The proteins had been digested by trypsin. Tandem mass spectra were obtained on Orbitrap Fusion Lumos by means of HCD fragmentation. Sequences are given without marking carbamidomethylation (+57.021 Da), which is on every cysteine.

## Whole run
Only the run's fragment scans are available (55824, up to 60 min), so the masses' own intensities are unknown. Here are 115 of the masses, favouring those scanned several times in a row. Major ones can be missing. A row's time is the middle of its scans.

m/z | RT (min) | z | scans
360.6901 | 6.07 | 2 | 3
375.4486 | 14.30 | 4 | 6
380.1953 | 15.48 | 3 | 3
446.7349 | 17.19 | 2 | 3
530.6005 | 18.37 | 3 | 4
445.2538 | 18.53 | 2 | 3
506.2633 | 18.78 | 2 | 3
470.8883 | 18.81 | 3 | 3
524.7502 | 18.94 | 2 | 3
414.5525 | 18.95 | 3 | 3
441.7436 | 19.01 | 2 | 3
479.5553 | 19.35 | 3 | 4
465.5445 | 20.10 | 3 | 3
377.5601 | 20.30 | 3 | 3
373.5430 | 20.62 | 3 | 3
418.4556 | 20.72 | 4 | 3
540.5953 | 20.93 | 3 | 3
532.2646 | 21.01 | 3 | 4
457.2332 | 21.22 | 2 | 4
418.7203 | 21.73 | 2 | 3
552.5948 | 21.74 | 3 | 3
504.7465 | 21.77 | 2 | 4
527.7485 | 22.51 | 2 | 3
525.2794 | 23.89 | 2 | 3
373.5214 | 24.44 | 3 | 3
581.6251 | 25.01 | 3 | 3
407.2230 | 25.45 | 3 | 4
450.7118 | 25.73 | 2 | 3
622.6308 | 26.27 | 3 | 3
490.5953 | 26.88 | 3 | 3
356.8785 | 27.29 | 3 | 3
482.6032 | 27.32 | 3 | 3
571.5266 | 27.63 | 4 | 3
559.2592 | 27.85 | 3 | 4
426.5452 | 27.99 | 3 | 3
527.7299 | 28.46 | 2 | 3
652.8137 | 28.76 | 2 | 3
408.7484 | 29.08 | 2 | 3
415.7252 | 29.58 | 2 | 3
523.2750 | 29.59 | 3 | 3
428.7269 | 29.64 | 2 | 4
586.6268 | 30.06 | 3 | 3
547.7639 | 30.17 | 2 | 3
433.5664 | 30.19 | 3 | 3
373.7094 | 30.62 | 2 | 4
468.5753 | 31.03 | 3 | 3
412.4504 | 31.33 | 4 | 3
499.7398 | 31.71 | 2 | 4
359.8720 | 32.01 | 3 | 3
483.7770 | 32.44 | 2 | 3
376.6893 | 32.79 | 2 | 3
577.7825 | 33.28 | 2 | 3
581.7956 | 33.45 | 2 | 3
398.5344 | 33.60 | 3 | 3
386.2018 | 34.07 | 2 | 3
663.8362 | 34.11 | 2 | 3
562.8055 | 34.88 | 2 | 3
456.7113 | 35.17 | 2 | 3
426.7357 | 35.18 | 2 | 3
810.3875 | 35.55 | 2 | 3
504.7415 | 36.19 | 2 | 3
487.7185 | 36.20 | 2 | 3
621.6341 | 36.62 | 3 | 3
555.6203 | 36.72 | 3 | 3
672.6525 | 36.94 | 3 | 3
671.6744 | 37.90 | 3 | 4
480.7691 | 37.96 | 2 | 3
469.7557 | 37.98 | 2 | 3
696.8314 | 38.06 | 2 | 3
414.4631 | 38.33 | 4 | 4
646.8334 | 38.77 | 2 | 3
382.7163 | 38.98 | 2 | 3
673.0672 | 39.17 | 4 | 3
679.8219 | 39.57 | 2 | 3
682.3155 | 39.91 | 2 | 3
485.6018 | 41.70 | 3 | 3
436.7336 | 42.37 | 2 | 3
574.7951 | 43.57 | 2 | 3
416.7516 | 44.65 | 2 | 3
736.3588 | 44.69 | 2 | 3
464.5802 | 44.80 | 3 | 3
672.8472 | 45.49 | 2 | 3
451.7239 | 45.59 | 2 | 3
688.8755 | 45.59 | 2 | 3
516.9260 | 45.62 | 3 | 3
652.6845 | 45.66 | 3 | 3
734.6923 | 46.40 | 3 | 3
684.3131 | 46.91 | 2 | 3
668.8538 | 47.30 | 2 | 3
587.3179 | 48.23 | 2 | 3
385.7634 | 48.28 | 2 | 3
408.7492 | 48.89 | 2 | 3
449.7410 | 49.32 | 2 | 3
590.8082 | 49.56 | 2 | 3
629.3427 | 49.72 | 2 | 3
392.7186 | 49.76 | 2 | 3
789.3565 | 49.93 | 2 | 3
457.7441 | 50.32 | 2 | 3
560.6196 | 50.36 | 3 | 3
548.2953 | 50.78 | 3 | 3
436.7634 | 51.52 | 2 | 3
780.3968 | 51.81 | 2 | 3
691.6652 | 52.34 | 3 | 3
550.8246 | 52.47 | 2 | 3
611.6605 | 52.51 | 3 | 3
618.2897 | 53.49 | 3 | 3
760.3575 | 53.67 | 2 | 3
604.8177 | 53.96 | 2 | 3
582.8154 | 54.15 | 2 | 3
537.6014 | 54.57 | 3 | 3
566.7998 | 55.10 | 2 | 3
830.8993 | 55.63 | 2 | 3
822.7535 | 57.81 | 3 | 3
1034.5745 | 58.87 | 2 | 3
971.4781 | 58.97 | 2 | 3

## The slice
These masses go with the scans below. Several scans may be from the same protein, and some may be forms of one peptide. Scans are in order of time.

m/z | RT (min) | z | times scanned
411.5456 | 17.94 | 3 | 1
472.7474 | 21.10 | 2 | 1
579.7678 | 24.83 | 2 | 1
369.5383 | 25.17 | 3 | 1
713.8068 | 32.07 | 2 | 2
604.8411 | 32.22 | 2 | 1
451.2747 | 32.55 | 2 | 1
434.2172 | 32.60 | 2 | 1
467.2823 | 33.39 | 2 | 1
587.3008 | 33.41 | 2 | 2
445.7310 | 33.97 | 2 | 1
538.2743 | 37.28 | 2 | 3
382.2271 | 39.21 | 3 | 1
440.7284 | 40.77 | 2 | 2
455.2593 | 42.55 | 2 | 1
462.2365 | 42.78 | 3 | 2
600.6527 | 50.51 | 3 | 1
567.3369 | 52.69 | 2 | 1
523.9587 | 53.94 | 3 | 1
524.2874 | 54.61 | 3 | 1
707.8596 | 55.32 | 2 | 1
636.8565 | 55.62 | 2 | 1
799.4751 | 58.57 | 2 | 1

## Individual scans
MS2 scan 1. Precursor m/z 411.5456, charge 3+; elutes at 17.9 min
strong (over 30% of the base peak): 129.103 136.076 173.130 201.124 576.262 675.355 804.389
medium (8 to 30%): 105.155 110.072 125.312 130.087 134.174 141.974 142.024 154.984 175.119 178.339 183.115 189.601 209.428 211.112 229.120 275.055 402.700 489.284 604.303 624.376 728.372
Fragment ions: a2 (173.130) | b2 (201.124) | y7 (804.389) | y6 (675.355) | y4 (489.284) | y5 (604.303) | b2-H2O (183.115) | internal VE (229.120) | y7^2 (402.700) | y1 (175.119)
Matches:
  TVEVEADKQ(deam)GR - 0.95

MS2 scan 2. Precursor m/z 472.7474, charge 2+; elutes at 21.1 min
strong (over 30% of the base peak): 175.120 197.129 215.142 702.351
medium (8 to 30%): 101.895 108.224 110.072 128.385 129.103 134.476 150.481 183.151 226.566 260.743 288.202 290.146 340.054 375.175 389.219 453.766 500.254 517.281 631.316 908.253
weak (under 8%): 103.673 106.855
Fragment ions: y6 (702.351) | a2 (215.142) | y1 (175.120) | y2 (290.146) | y4 (517.281) | y4-NH3 (500.254) | y3 (389.219) | y5 (631.316)
Matches:
  EIANQVDR - 0.99

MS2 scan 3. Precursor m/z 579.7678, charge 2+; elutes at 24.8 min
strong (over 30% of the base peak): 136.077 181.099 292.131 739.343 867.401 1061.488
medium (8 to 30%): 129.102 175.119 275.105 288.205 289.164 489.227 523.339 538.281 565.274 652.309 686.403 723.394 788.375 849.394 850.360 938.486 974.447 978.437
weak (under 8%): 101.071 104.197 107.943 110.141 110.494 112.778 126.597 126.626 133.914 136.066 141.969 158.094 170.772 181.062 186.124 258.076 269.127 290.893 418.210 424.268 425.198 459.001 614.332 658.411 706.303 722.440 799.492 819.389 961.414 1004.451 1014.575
Fragment ions: y8 (867.401) | imm(Y) (136.077) | y7 (739.343) | b2 (292.131) | y6 (652.309) | y9-NH3 (978.437) | y8-H2O (849.394) | y3 (289.164) | y9-H2O^2 (489.227) | y5 (565.274) | y1 (175.119) | b2-NH3 (275.105) | y4 (418.210) | y8-H2O^2 (425.198) | y1-NH3 (158.094) | imm(Q) (101.071)
Matches:
  YQQSSFEGGR - 0.99

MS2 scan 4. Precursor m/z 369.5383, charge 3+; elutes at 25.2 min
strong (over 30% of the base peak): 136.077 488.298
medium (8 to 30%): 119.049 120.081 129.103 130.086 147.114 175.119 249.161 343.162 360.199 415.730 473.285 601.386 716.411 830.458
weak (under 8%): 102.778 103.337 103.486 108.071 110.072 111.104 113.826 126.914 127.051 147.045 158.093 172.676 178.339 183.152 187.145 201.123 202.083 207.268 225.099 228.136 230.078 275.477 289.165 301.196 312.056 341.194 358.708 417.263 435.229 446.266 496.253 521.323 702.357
Fragment ions: imm(Y) (136.077) | y4 (488.298) | y5 (601.386) | y1-H2O (129.103) | a2 (249.161) | y6 (716.411) | y7 (830.458) | internal IND (343.162) | y1-NH3 (130.086) | y1 (147.114) | y7^2 (415.730) | y3 (417.263) | y5^2 (301.196) | internal ND-CO (202.083) | internal ND (230.078) | y6^2 (358.708) | internal IN (228.136)
Matches:
  YINDLANRK - 0.99

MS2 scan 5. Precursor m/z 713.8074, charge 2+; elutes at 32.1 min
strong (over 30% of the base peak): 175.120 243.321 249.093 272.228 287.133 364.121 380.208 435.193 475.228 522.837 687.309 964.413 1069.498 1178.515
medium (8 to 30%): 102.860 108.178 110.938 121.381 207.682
Fragment ions: y8 (964.413) | y6 (687.309) | y4 (475.228) | b3 (364.121) | y10 (1178.515) | b2 (249.093) | y1 (175.120)
Matches:
  TM(ox)DVYNPDGQDR - 0.99

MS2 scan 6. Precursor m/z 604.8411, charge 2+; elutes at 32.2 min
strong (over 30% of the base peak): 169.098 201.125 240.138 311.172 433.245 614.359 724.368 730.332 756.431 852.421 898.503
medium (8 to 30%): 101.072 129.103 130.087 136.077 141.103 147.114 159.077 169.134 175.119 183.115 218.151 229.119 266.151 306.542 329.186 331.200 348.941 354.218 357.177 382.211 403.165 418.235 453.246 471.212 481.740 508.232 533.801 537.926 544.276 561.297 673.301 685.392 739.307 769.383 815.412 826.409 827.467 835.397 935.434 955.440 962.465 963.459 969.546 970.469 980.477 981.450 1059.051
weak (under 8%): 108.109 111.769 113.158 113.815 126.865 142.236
Fragment ions: y6 (614.359) | y10 (898.503) | b3 (240.138) | y8 (756.431) | b4 (311.172) | y9 (827.467) | b5 (382.211) | y11 (969.546) | y7 (685.392) | y3 (331.200) | y1-H2O (129.103) | y4 (418.235) | y12^2 (533.801) | y1 (147.114) | y1-NH3 (130.087) | b6 (453.246) | a5 (354.218)
Matches:
  AAPAAAAAPVSPSK - 0.99

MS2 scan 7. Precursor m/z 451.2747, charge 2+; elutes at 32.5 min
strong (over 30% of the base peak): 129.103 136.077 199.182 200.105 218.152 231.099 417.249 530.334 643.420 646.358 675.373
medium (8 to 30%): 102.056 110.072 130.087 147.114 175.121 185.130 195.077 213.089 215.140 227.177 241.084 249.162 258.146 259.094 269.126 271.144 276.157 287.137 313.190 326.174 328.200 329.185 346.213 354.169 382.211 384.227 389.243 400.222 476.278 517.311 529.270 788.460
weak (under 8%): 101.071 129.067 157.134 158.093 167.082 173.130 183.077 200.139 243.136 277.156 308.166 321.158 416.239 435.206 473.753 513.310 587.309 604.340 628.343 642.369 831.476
Fragment ions: y6 (675.373) | a2 (199.182) | y1-H2O (129.103) | y7 (788.460) | y4 (476.278) | y6-H2O^2 (329.185) | internal IAQ (313.190) | internal AQS-H2O (269.126) | y1 (147.114) | b2 (227.177) | internal AQS (287.137) | y2 (276.157) | y2-H2O (258.146) | y3 (389.243) | y1-NH3 (130.087) | imm(E) (102.056) | internal IAQS (400.222) | b5 (513.310) | y5-NH3 (587.309) | y5 (604.340) | imm(Q) (101.071)
Matches:
  IIAQSIEK - 0.99

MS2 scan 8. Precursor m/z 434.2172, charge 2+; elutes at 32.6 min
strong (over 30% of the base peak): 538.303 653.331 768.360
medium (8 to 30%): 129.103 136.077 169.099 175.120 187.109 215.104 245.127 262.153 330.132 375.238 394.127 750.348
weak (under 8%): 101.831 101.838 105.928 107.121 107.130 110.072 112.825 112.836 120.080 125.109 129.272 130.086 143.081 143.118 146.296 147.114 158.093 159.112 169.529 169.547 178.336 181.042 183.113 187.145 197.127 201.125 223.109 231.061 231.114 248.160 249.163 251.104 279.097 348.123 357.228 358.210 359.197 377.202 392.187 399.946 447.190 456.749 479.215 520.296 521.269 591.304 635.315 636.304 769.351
Fragment ions: y6 (768.360) | y5 (653.331) | y4 (538.303) | imm(Y) (136.077) | y3 (375.238) | a2 (187.109) | y1 (175.120) | b2 (215.104) | internal DDY (394.127) | y2 (262.153) | y2-NH3 (245.127) | y6-H2O (750.348) | b3 (330.132) | internal DY (279.097) | internal DY-CO (251.104) | y1-NH3 (158.093) | y3-NH3 (358.210) | internal DYI (392.187) | y5-NH3 (636.304) | y5-H2O (635.315) | y3-H2O (357.228) | internal IS (201.125) | internal IS-H2O (183.113) | y4-H2O (520.296) | internal DYIS (479.215)
Matches:
  VDDYISR - 0.99

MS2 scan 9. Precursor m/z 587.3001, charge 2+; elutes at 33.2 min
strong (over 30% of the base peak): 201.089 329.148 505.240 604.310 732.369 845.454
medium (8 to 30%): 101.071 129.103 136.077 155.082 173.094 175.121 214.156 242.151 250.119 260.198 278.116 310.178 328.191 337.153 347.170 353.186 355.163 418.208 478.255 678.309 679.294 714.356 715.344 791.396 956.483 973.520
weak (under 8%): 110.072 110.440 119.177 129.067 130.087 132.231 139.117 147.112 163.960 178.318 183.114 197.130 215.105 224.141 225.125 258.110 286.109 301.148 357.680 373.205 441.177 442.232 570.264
Fragment ions: y7 (732.369) | y5 (505.240) | y6 (604.310) | y8 (845.454) | b3 (329.148) | b2 (201.089) | y1 (175.121) | y9 (973.520) | a2 (173.094) | y7-NH3 (715.344) | y9-H2O^2 (478.255) | y4 (418.208) | y3 (347.170) | imm(Q) (101.071) | y9-NH3 (956.483) | y7-H2O (714.356) | internal QL (242.151) | internal QL-CO (214.156) | internal EQ (258.110) | b4 (442.232) | y7-H2O^2 (357.680) | internal AG (129.067)
Matches:
  AEQLQVSAGDR - 0.99

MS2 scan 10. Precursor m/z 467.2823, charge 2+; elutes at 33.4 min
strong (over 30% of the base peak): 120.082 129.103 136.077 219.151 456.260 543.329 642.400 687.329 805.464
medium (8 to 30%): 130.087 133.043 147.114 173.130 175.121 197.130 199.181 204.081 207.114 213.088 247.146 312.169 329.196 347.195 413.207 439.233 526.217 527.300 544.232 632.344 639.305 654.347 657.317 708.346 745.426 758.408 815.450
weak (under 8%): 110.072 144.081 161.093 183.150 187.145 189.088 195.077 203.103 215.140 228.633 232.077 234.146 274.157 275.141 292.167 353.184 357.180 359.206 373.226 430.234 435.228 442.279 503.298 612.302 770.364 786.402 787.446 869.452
Fragment ions: y6 (642.400) | y7 (805.464) | y5 (543.329) | imm(Y) (136.077) | y3-NH3 (312.169) | y3 (329.196) | y1 (175.121) | b2-NH3 (275.141) | b2-H2O (274.157) | y4 (442.279) | b3-H2O (373.226) | b2 (292.167) | y7-H2O (787.446)
Matches:
  KYVTLPGR - 0.99

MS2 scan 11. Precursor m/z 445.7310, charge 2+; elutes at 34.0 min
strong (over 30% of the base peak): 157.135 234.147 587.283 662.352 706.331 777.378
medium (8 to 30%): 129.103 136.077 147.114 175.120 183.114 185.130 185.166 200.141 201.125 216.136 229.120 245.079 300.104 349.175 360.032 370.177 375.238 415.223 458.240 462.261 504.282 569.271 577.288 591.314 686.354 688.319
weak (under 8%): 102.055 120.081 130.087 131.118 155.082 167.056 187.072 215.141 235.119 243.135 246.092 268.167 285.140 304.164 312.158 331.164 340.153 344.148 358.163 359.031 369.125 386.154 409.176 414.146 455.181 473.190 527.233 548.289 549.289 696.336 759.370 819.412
Fragment ions: a2 (157.135) | y6 (706.331) | y2 (234.147) | y5 (577.288) | y4 (462.261) | y6-H2O (688.319) | y3 (349.175) | b2 (185.130) | y1-H2O (129.103) | y1 (147.114) | internal ED (245.079) | y2-H2O (216.136) | y7 (819.412) | internal LE-CO (215.141) | internal LED-H2O (340.153) | internal LED (358.163) | y1-NH3 (130.087) | internal LE (243.135) | internal DLD (344.148) | y3-H2O (331.164) | internal EDLD (473.190) | imm(E) (102.055)
Matches:
  ALEDLDSK - 0.99
Looks chimeric with: LDASESLR [z=2] - y1 (175.120) | b2 (229.120) | y3 (375.238) | y4 (504.282) | y5 (591.314) | y6 (662.352) | y7 (777.378)

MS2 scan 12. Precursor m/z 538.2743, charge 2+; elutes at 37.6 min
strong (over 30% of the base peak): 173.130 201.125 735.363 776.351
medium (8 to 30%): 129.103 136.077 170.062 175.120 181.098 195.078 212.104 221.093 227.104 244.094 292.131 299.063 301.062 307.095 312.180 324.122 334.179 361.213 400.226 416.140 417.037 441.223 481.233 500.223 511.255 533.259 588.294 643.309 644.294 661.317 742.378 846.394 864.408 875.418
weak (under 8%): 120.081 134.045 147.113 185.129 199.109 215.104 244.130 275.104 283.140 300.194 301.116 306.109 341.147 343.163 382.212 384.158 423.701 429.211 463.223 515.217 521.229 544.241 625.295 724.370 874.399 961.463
Fragment ions: a2 (173.130) | b2 (201.125) | y7 (776.351) | y8 (875.418) | y6-H2O (643.309) | y6-NH3 (644.294) | y5 (533.259) | y3 (361.213) | y6 (661.317) | y1 (134.045) | internal DQG (301.116) | y2-H2O (215.104) | b3 (300.194) | y8-H2O^2 (429.211) | internal VDQ (343.163)
Matches:
  SLVDQGDKVD - 0.99

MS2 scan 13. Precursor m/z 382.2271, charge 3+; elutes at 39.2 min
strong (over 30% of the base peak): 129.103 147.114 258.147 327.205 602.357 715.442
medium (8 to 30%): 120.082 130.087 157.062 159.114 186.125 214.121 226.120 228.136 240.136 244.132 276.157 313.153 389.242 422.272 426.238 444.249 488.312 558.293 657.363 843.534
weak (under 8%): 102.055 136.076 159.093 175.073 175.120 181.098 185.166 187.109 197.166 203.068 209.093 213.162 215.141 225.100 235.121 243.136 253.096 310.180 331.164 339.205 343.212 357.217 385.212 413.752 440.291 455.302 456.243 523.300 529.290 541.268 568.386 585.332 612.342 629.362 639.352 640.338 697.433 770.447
Fragment ions: y1-H2O (129.103) | y6 (715.442) | y2-H2O (258.147) | y1 (147.114) | y5 (602.357) | internal INV (327.205) | y1-NH3 (130.087) | y3 (389.242) | y2 (276.157) | b6 (657.363) | internal IN (228.136) | internal SDKI (444.249) | internal NV (214.121) | y7^2 (422.272) | internal DK (244.132) | internal SDK-H2O (313.153) | y4 (488.312) | internal NV-CO (186.125) | a2 (159.114) | y7 (843.534) | internal SDK (331.164) | internal SD-CO (175.073) | b6-NH3 (640.338) | internal LE (243.136) | internal SD (203.068) | y5-NH3 (585.332) | y6-H2O (697.433) | internal DKI (357.217) | internal VL-CO (185.166) | internal VL (213.162) | b2 (187.109) | internal KINV (455.302) | internal LE-CO (215.141) | imm(E) (102.055) | internal INVL (440.291) | b6-H2O (639.352) | y9^2 (523.300)
Matches:
  VSDKINVLEK - 0.99

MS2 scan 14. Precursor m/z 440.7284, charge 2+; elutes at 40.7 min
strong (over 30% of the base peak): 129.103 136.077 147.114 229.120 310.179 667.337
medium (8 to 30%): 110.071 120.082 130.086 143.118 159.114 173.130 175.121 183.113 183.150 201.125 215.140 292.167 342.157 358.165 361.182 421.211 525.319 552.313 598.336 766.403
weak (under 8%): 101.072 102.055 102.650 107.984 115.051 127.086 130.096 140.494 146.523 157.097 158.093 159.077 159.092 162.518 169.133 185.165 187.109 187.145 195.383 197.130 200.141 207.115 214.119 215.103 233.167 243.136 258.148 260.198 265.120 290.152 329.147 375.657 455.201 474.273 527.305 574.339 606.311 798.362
Fragment ions: y5 (667.337) | y2 (310.179) | y1-H2O (129.103) | y1 (147.114) | imm(Y) (136.077) | internal DIE (358.165) | y3-H2O (421.211) | y4 (552.313) | y1-NH3 (130.086) | y2-H2O (292.167) | y6 (766.403) | imm(E) (102.055) | b3 (214.119) | b4 (329.147) | b2 (115.051)
Matches:
  GGVDIEYK - 0.98

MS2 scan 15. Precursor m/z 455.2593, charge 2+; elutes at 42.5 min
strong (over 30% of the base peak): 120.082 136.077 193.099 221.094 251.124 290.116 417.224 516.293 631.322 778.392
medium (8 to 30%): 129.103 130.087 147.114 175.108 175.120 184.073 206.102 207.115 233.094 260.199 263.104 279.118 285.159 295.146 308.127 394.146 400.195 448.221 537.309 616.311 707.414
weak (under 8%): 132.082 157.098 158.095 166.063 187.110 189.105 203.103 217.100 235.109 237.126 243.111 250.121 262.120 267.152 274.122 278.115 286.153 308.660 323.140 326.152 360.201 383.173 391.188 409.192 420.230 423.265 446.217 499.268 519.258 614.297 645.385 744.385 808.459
Fragment ions: imm(Y) (136.077) | y6 (707.414) | y1-NH3 (130.087) | y1-H2O (129.103) | y1 (147.114) | y2 (260.199) | a2 (175.108) | y4 (537.309) | y7 (808.459) | b2 (203.103) | y3 (423.265)
Matches:
  TTGINYLK - 0.90

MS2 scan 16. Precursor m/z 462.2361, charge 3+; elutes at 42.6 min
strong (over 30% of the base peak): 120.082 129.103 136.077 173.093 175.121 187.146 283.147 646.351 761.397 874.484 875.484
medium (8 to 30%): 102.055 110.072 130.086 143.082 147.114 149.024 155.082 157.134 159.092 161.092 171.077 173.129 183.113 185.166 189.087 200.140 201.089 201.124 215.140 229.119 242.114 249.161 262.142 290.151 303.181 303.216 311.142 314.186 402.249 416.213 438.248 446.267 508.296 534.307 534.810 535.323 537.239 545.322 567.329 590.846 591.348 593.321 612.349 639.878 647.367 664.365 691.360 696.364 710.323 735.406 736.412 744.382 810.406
Fragment ions: imm(F) (120.082) | imm(Y) (136.077) | a2 (173.093) | y6 (761.397) | y1 (175.121) | y7 (874.484) | b2 (201.089) | imm(E) (102.055) | y4 (545.322) | y2 (303.216)
Matches:
  AEFYLDTNQKR - 0.99

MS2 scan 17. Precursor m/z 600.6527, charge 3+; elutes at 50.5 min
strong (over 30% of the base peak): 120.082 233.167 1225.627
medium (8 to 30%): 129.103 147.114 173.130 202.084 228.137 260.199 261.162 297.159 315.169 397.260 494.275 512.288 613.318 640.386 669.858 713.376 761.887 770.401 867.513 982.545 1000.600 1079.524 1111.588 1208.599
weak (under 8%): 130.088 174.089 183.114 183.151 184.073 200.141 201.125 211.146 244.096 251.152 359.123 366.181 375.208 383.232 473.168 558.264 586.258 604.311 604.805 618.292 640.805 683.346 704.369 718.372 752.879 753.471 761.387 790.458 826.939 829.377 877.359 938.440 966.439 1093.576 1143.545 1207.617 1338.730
Fragment ions: imm(F) (120.082) | a2 (233.167) | y10 (1225.627) | y10^2 (613.318) | b2 (261.162) | y13^2 (770.401) | y1-H2O (129.103) | internal NS (202.084) | y3 (397.260) | internal LNS (315.169) | y8 (982.545) | y5 (640.386) | y4 (512.288) | y12^2 (713.376) | internal LNS-H2O (297.159) | y13-NH3^2 (761.887) | y11^2 (669.858) | y9 (1111.588) | y7 (867.513) | internal SI-CO (173.130) | y1 (147.114) | y2 (260.199) | y10-NH3 (1208.599) | internal LN (228.137) | y4-H2O (494.275) | internal NS-CO (174.089) | y10-NH3^2 (604.805) | internal HI (251.152) | y13-H2O^2 (761.387) | y9-H2O (1093.576) | internal NE (244.096) | y14^2 (826.939) | internal SI (201.125) | y10-H2O^2 (604.311) | y12-H2O^2 (704.369) | internal NED (359.123) | y1-NH3 (130.088) | internal LN-CO (200.141) | b3 (375.208) | internal DHI (366.181) | y11 (1338.730) | internal NS-H2O (184.073) | internal SI-H2O (183.114) | y6 (753.471) | internal NEDN (473.168) | y10-H2O (1207.617) | b10-NH3 (1143.545)
Matches:
  FLNSINEDNIKDHIK - 0.99

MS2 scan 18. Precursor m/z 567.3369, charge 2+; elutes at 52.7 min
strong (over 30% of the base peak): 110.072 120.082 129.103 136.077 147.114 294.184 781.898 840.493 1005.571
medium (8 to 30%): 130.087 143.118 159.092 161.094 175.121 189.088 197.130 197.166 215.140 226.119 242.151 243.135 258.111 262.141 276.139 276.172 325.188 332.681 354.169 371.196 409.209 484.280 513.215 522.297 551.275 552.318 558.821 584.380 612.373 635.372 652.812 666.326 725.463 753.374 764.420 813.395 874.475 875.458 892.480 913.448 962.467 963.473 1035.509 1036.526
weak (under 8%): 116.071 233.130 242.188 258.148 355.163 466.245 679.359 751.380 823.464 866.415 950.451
Fragment ions: y2 (294.184) | y1-H2O (129.103) | b7 (840.493) | y8 (1005.571) | y1 (147.114) | imm(F) (120.082) | internal LQE (371.196) | y7 (892.480) | y3 (409.209) | y1-NH3 (130.087) | y6 (764.420) | y4 (522.297) | y7-NH3 (875.458) | b5 (612.373) | a5 (584.380) | b6 (725.463) | y5 (635.372) | parent-NH3^2 (558.821) | y7-H2O (874.475) | y2-H2O (276.172) | internal LQEI (484.280) | b2 (242.188) | b7-NH3 (823.464)
Matches:
  KLQEIIDFK - 0.99

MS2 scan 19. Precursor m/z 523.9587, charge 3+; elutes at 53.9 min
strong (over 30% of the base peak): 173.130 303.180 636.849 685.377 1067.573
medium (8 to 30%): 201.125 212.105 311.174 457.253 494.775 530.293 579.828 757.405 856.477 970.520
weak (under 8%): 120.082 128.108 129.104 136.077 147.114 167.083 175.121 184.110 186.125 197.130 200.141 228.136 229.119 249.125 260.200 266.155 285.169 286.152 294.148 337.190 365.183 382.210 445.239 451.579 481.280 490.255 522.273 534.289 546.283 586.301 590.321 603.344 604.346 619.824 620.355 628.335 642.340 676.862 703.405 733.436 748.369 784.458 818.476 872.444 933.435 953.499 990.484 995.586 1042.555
Fragment ions: y12^2 (685.377) | y2 (303.180) | a2 (173.130) | y11^2 (636.849) | y9^2 (530.293) | y10^2 (579.828) | internal PN (212.105) | y12^3 (457.253) | y8^2 (494.775) | b2 (201.125) | internal PNV (311.174) | y5 (586.301) | y7^2 (445.239) | y1 (175.121) | y11-NH3^2 (628.335) | y9-NH3 (1042.555) | y7-NH3 (872.444) | imm(F) (120.082) | y2-NH3 (286.152) | internal PNVA (382.210) | y2-H2O (285.169) | y12-NH3^2 (676.862) | internal PN-CO (184.110) | internal PNVAV (481.280)
Matches:
  SIPNVAVFRPADQR - 0.99

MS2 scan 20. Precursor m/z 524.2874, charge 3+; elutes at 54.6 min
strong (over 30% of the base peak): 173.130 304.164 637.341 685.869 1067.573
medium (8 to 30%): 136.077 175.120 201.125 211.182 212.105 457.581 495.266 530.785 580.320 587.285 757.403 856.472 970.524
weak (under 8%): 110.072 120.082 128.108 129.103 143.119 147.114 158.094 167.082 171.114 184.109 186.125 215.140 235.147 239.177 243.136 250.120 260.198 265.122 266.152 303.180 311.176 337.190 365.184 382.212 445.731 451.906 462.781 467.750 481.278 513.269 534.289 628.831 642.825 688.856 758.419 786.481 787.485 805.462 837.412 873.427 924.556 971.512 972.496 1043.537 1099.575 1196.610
Compared with scan 19, the neutral mass is about 0.99 Da heavier. Shared peaks include scan 19's b2 and y1. Shifted by that mass, divided by the ion's charge: scan 19's y2 to 304.164, y5 to 587.285, y7^2 to 445.731, y8^2 to 495.266, y9^2 to 530.785.
Fragment ions: y12^2 (685.869) | y2 (304.164) | a2 (173.130) | y11^2 (637.341) | y9^2 (530.785) | internal PN (212.105) | y10^2 (580.320) | y12^3 (457.581) | y1 (175.120) | y8^2 (495.266) | y5 (587.285) | b2 (201.125) | internal PNV (311.176) | y8-H2O (971.512) | y7^2 (445.731) | imm(F) (120.082) | y11-NH3^2 (628.831) | internal PNVA (382.212) | y9-NH3 (1043.537) | y7-NH3 (873.427) | internal VA-CO (143.119) | y8-NH3 (972.496) | internal PN-CO (184.109) | internal PNVAV (481.278) | y1-NH3 (158.094) | internal VA (171.114)
Matches:
  SIPNVAVFRPADQ(deam)R - 0.98

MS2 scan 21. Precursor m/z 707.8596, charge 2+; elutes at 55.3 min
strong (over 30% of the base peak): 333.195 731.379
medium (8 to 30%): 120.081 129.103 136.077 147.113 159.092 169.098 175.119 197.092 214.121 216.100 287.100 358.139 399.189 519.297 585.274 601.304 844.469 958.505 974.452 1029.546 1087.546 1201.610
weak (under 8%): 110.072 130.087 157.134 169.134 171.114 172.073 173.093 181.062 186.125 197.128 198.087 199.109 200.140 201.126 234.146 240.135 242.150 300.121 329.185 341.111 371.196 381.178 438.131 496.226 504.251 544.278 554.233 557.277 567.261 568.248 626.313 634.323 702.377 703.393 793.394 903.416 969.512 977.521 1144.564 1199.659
Fragment ions: y6 (731.379) | y2 (333.195) | y11^2 (601.304) | y4 (519.297) | y7 (844.469) | y1-H2O (129.103) | b2 (214.121) | y11 (1201.610) | y8 (958.505) | y9 (1029.546) | y1 (147.113) | internal PDSV (399.189) | b2-NH3 (197.092) | internal NGDA (358.139) | internal NGD (287.100) | internal PDSVW (585.274) | imm(W) (159.092) | internal PDS (300.121) | y1-NH3 (130.087) | internal NG (172.073) | y5 (634.323) | y10 (1144.564) | b6-NH3 (554.233) | a2 (186.125)
Matches:
  VNGDANLPDSVWK - 0.99
Looks chimeric with: SQILATEEFYSK [z=2] - b2 (216.100) | y2 (234.146) | b3 (329.185) | y4 (544.278) | y7 (903.416) | y8 (974.452) | y9 (1087.546)

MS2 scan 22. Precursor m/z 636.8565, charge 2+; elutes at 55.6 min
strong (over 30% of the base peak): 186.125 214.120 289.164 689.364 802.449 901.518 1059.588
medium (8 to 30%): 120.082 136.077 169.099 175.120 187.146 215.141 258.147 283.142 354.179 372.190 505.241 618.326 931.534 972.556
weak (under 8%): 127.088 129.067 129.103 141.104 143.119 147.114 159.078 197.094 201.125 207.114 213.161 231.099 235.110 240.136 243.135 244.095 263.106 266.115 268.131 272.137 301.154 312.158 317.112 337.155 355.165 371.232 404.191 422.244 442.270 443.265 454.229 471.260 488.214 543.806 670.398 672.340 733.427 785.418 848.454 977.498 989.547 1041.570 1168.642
Fragment ions: y10 (1059.588) | a2 (186.125) | y7 (802.449) | y6 (689.364) | y2 (289.164) | b2 (214.120) | y8 (901.518) | y9 (972.556) | y5 (618.326) | b4-H2O (354.179) | b3-H2O (283.142) | y4 (505.241) | internal IT-CO (187.146) | b4 (372.190) | internal IT (215.141) | internal VSA (258.147) | y1 (175.120) | b5 (471.260) | y2-NH3 (272.137) | b3 (301.154) | internal VSA-H2O (240.136) | y3 (404.191) | y4-NH3 (488.214) | y10-H2O (1041.570) | b5-NH3 (454.229) | y7-NH3 (785.418) | a5 (443.265) | internal SAVL (371.232) | b4-NH3 (355.165) | internal SA (159.078) | internal VL (213.161) | y6-NH3 (672.340) | b2-NH3 (197.094)
Matches:
  NVSAVLAITDNR - 0.99

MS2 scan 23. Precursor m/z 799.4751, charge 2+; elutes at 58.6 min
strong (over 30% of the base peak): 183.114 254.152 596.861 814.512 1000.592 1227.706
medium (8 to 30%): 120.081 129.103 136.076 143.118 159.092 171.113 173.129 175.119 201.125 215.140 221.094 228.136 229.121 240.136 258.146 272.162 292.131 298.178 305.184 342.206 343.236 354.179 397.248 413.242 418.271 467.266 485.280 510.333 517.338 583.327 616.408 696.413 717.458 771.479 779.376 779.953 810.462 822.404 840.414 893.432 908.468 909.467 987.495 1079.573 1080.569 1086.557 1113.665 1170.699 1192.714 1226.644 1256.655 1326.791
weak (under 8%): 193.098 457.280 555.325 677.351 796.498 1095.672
Fragment ions: y8 (814.512) | y9 (1000.592) | b3-H2O (254.152) | b2-H2O (183.114) | b3 (272.162) | y4 (418.271) | b2 (201.125) | y5 (517.338) | internal SAV (258.146) | y11 (1170.699) | internal PTVV (397.248) | y3 (305.184) | internal PTVVI (510.333) | b6 (485.280) | internal AV-CO (143.118) | internal AV (171.113) | internal SAV-H2O (240.136) | b6-H2O (467.266) | internal PTV (298.178) | internal AVG (228.136) | imm(W) (159.092) | y13 (1326.791) | y6 (616.408) | y1-H2O (129.103) | y7 (717.458) | a2 (173.129) | y10-H2O (1095.672) | a6 (457.280) | y8-H2O (796.498)
Matches:
  LSAVGGIWPTVVIGTK - 0.99

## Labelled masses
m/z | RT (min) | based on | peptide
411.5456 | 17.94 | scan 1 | TVEVEADKQ(deam)GR
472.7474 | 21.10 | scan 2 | EIANQVDR
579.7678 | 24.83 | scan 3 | YQQSSFEGGR
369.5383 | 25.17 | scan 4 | YINDLANRK
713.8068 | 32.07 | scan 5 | TM(ox)DVYNPDGQDR
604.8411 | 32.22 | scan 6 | AAPAAAAAPVSPSK
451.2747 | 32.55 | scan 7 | IIAQSIEK
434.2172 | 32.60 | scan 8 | VDDYISR
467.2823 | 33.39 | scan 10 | KYVTLPGR
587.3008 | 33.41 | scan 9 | AEQLQVSAGDR
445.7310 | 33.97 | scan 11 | ALEDLDSK
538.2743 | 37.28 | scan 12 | SLVDQGDKVD
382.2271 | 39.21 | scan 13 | VSDKINVLEK
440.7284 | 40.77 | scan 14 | GGVDIEYK
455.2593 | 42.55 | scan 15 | TTGINYLK
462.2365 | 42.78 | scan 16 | AEFYLDTNQKR
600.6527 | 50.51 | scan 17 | FLNSINEDNIKDHIK
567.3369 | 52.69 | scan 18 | KLQEIIDFK
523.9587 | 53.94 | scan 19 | SIPNVAVFRPADQR
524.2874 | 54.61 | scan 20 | SIPNVAVFRPADQ(deam)R
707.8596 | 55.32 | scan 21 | VNGDANLPDSVWK
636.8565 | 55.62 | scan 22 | NVSAVLAITDNR
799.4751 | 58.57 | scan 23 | LSAVGGIWPTVVIGTK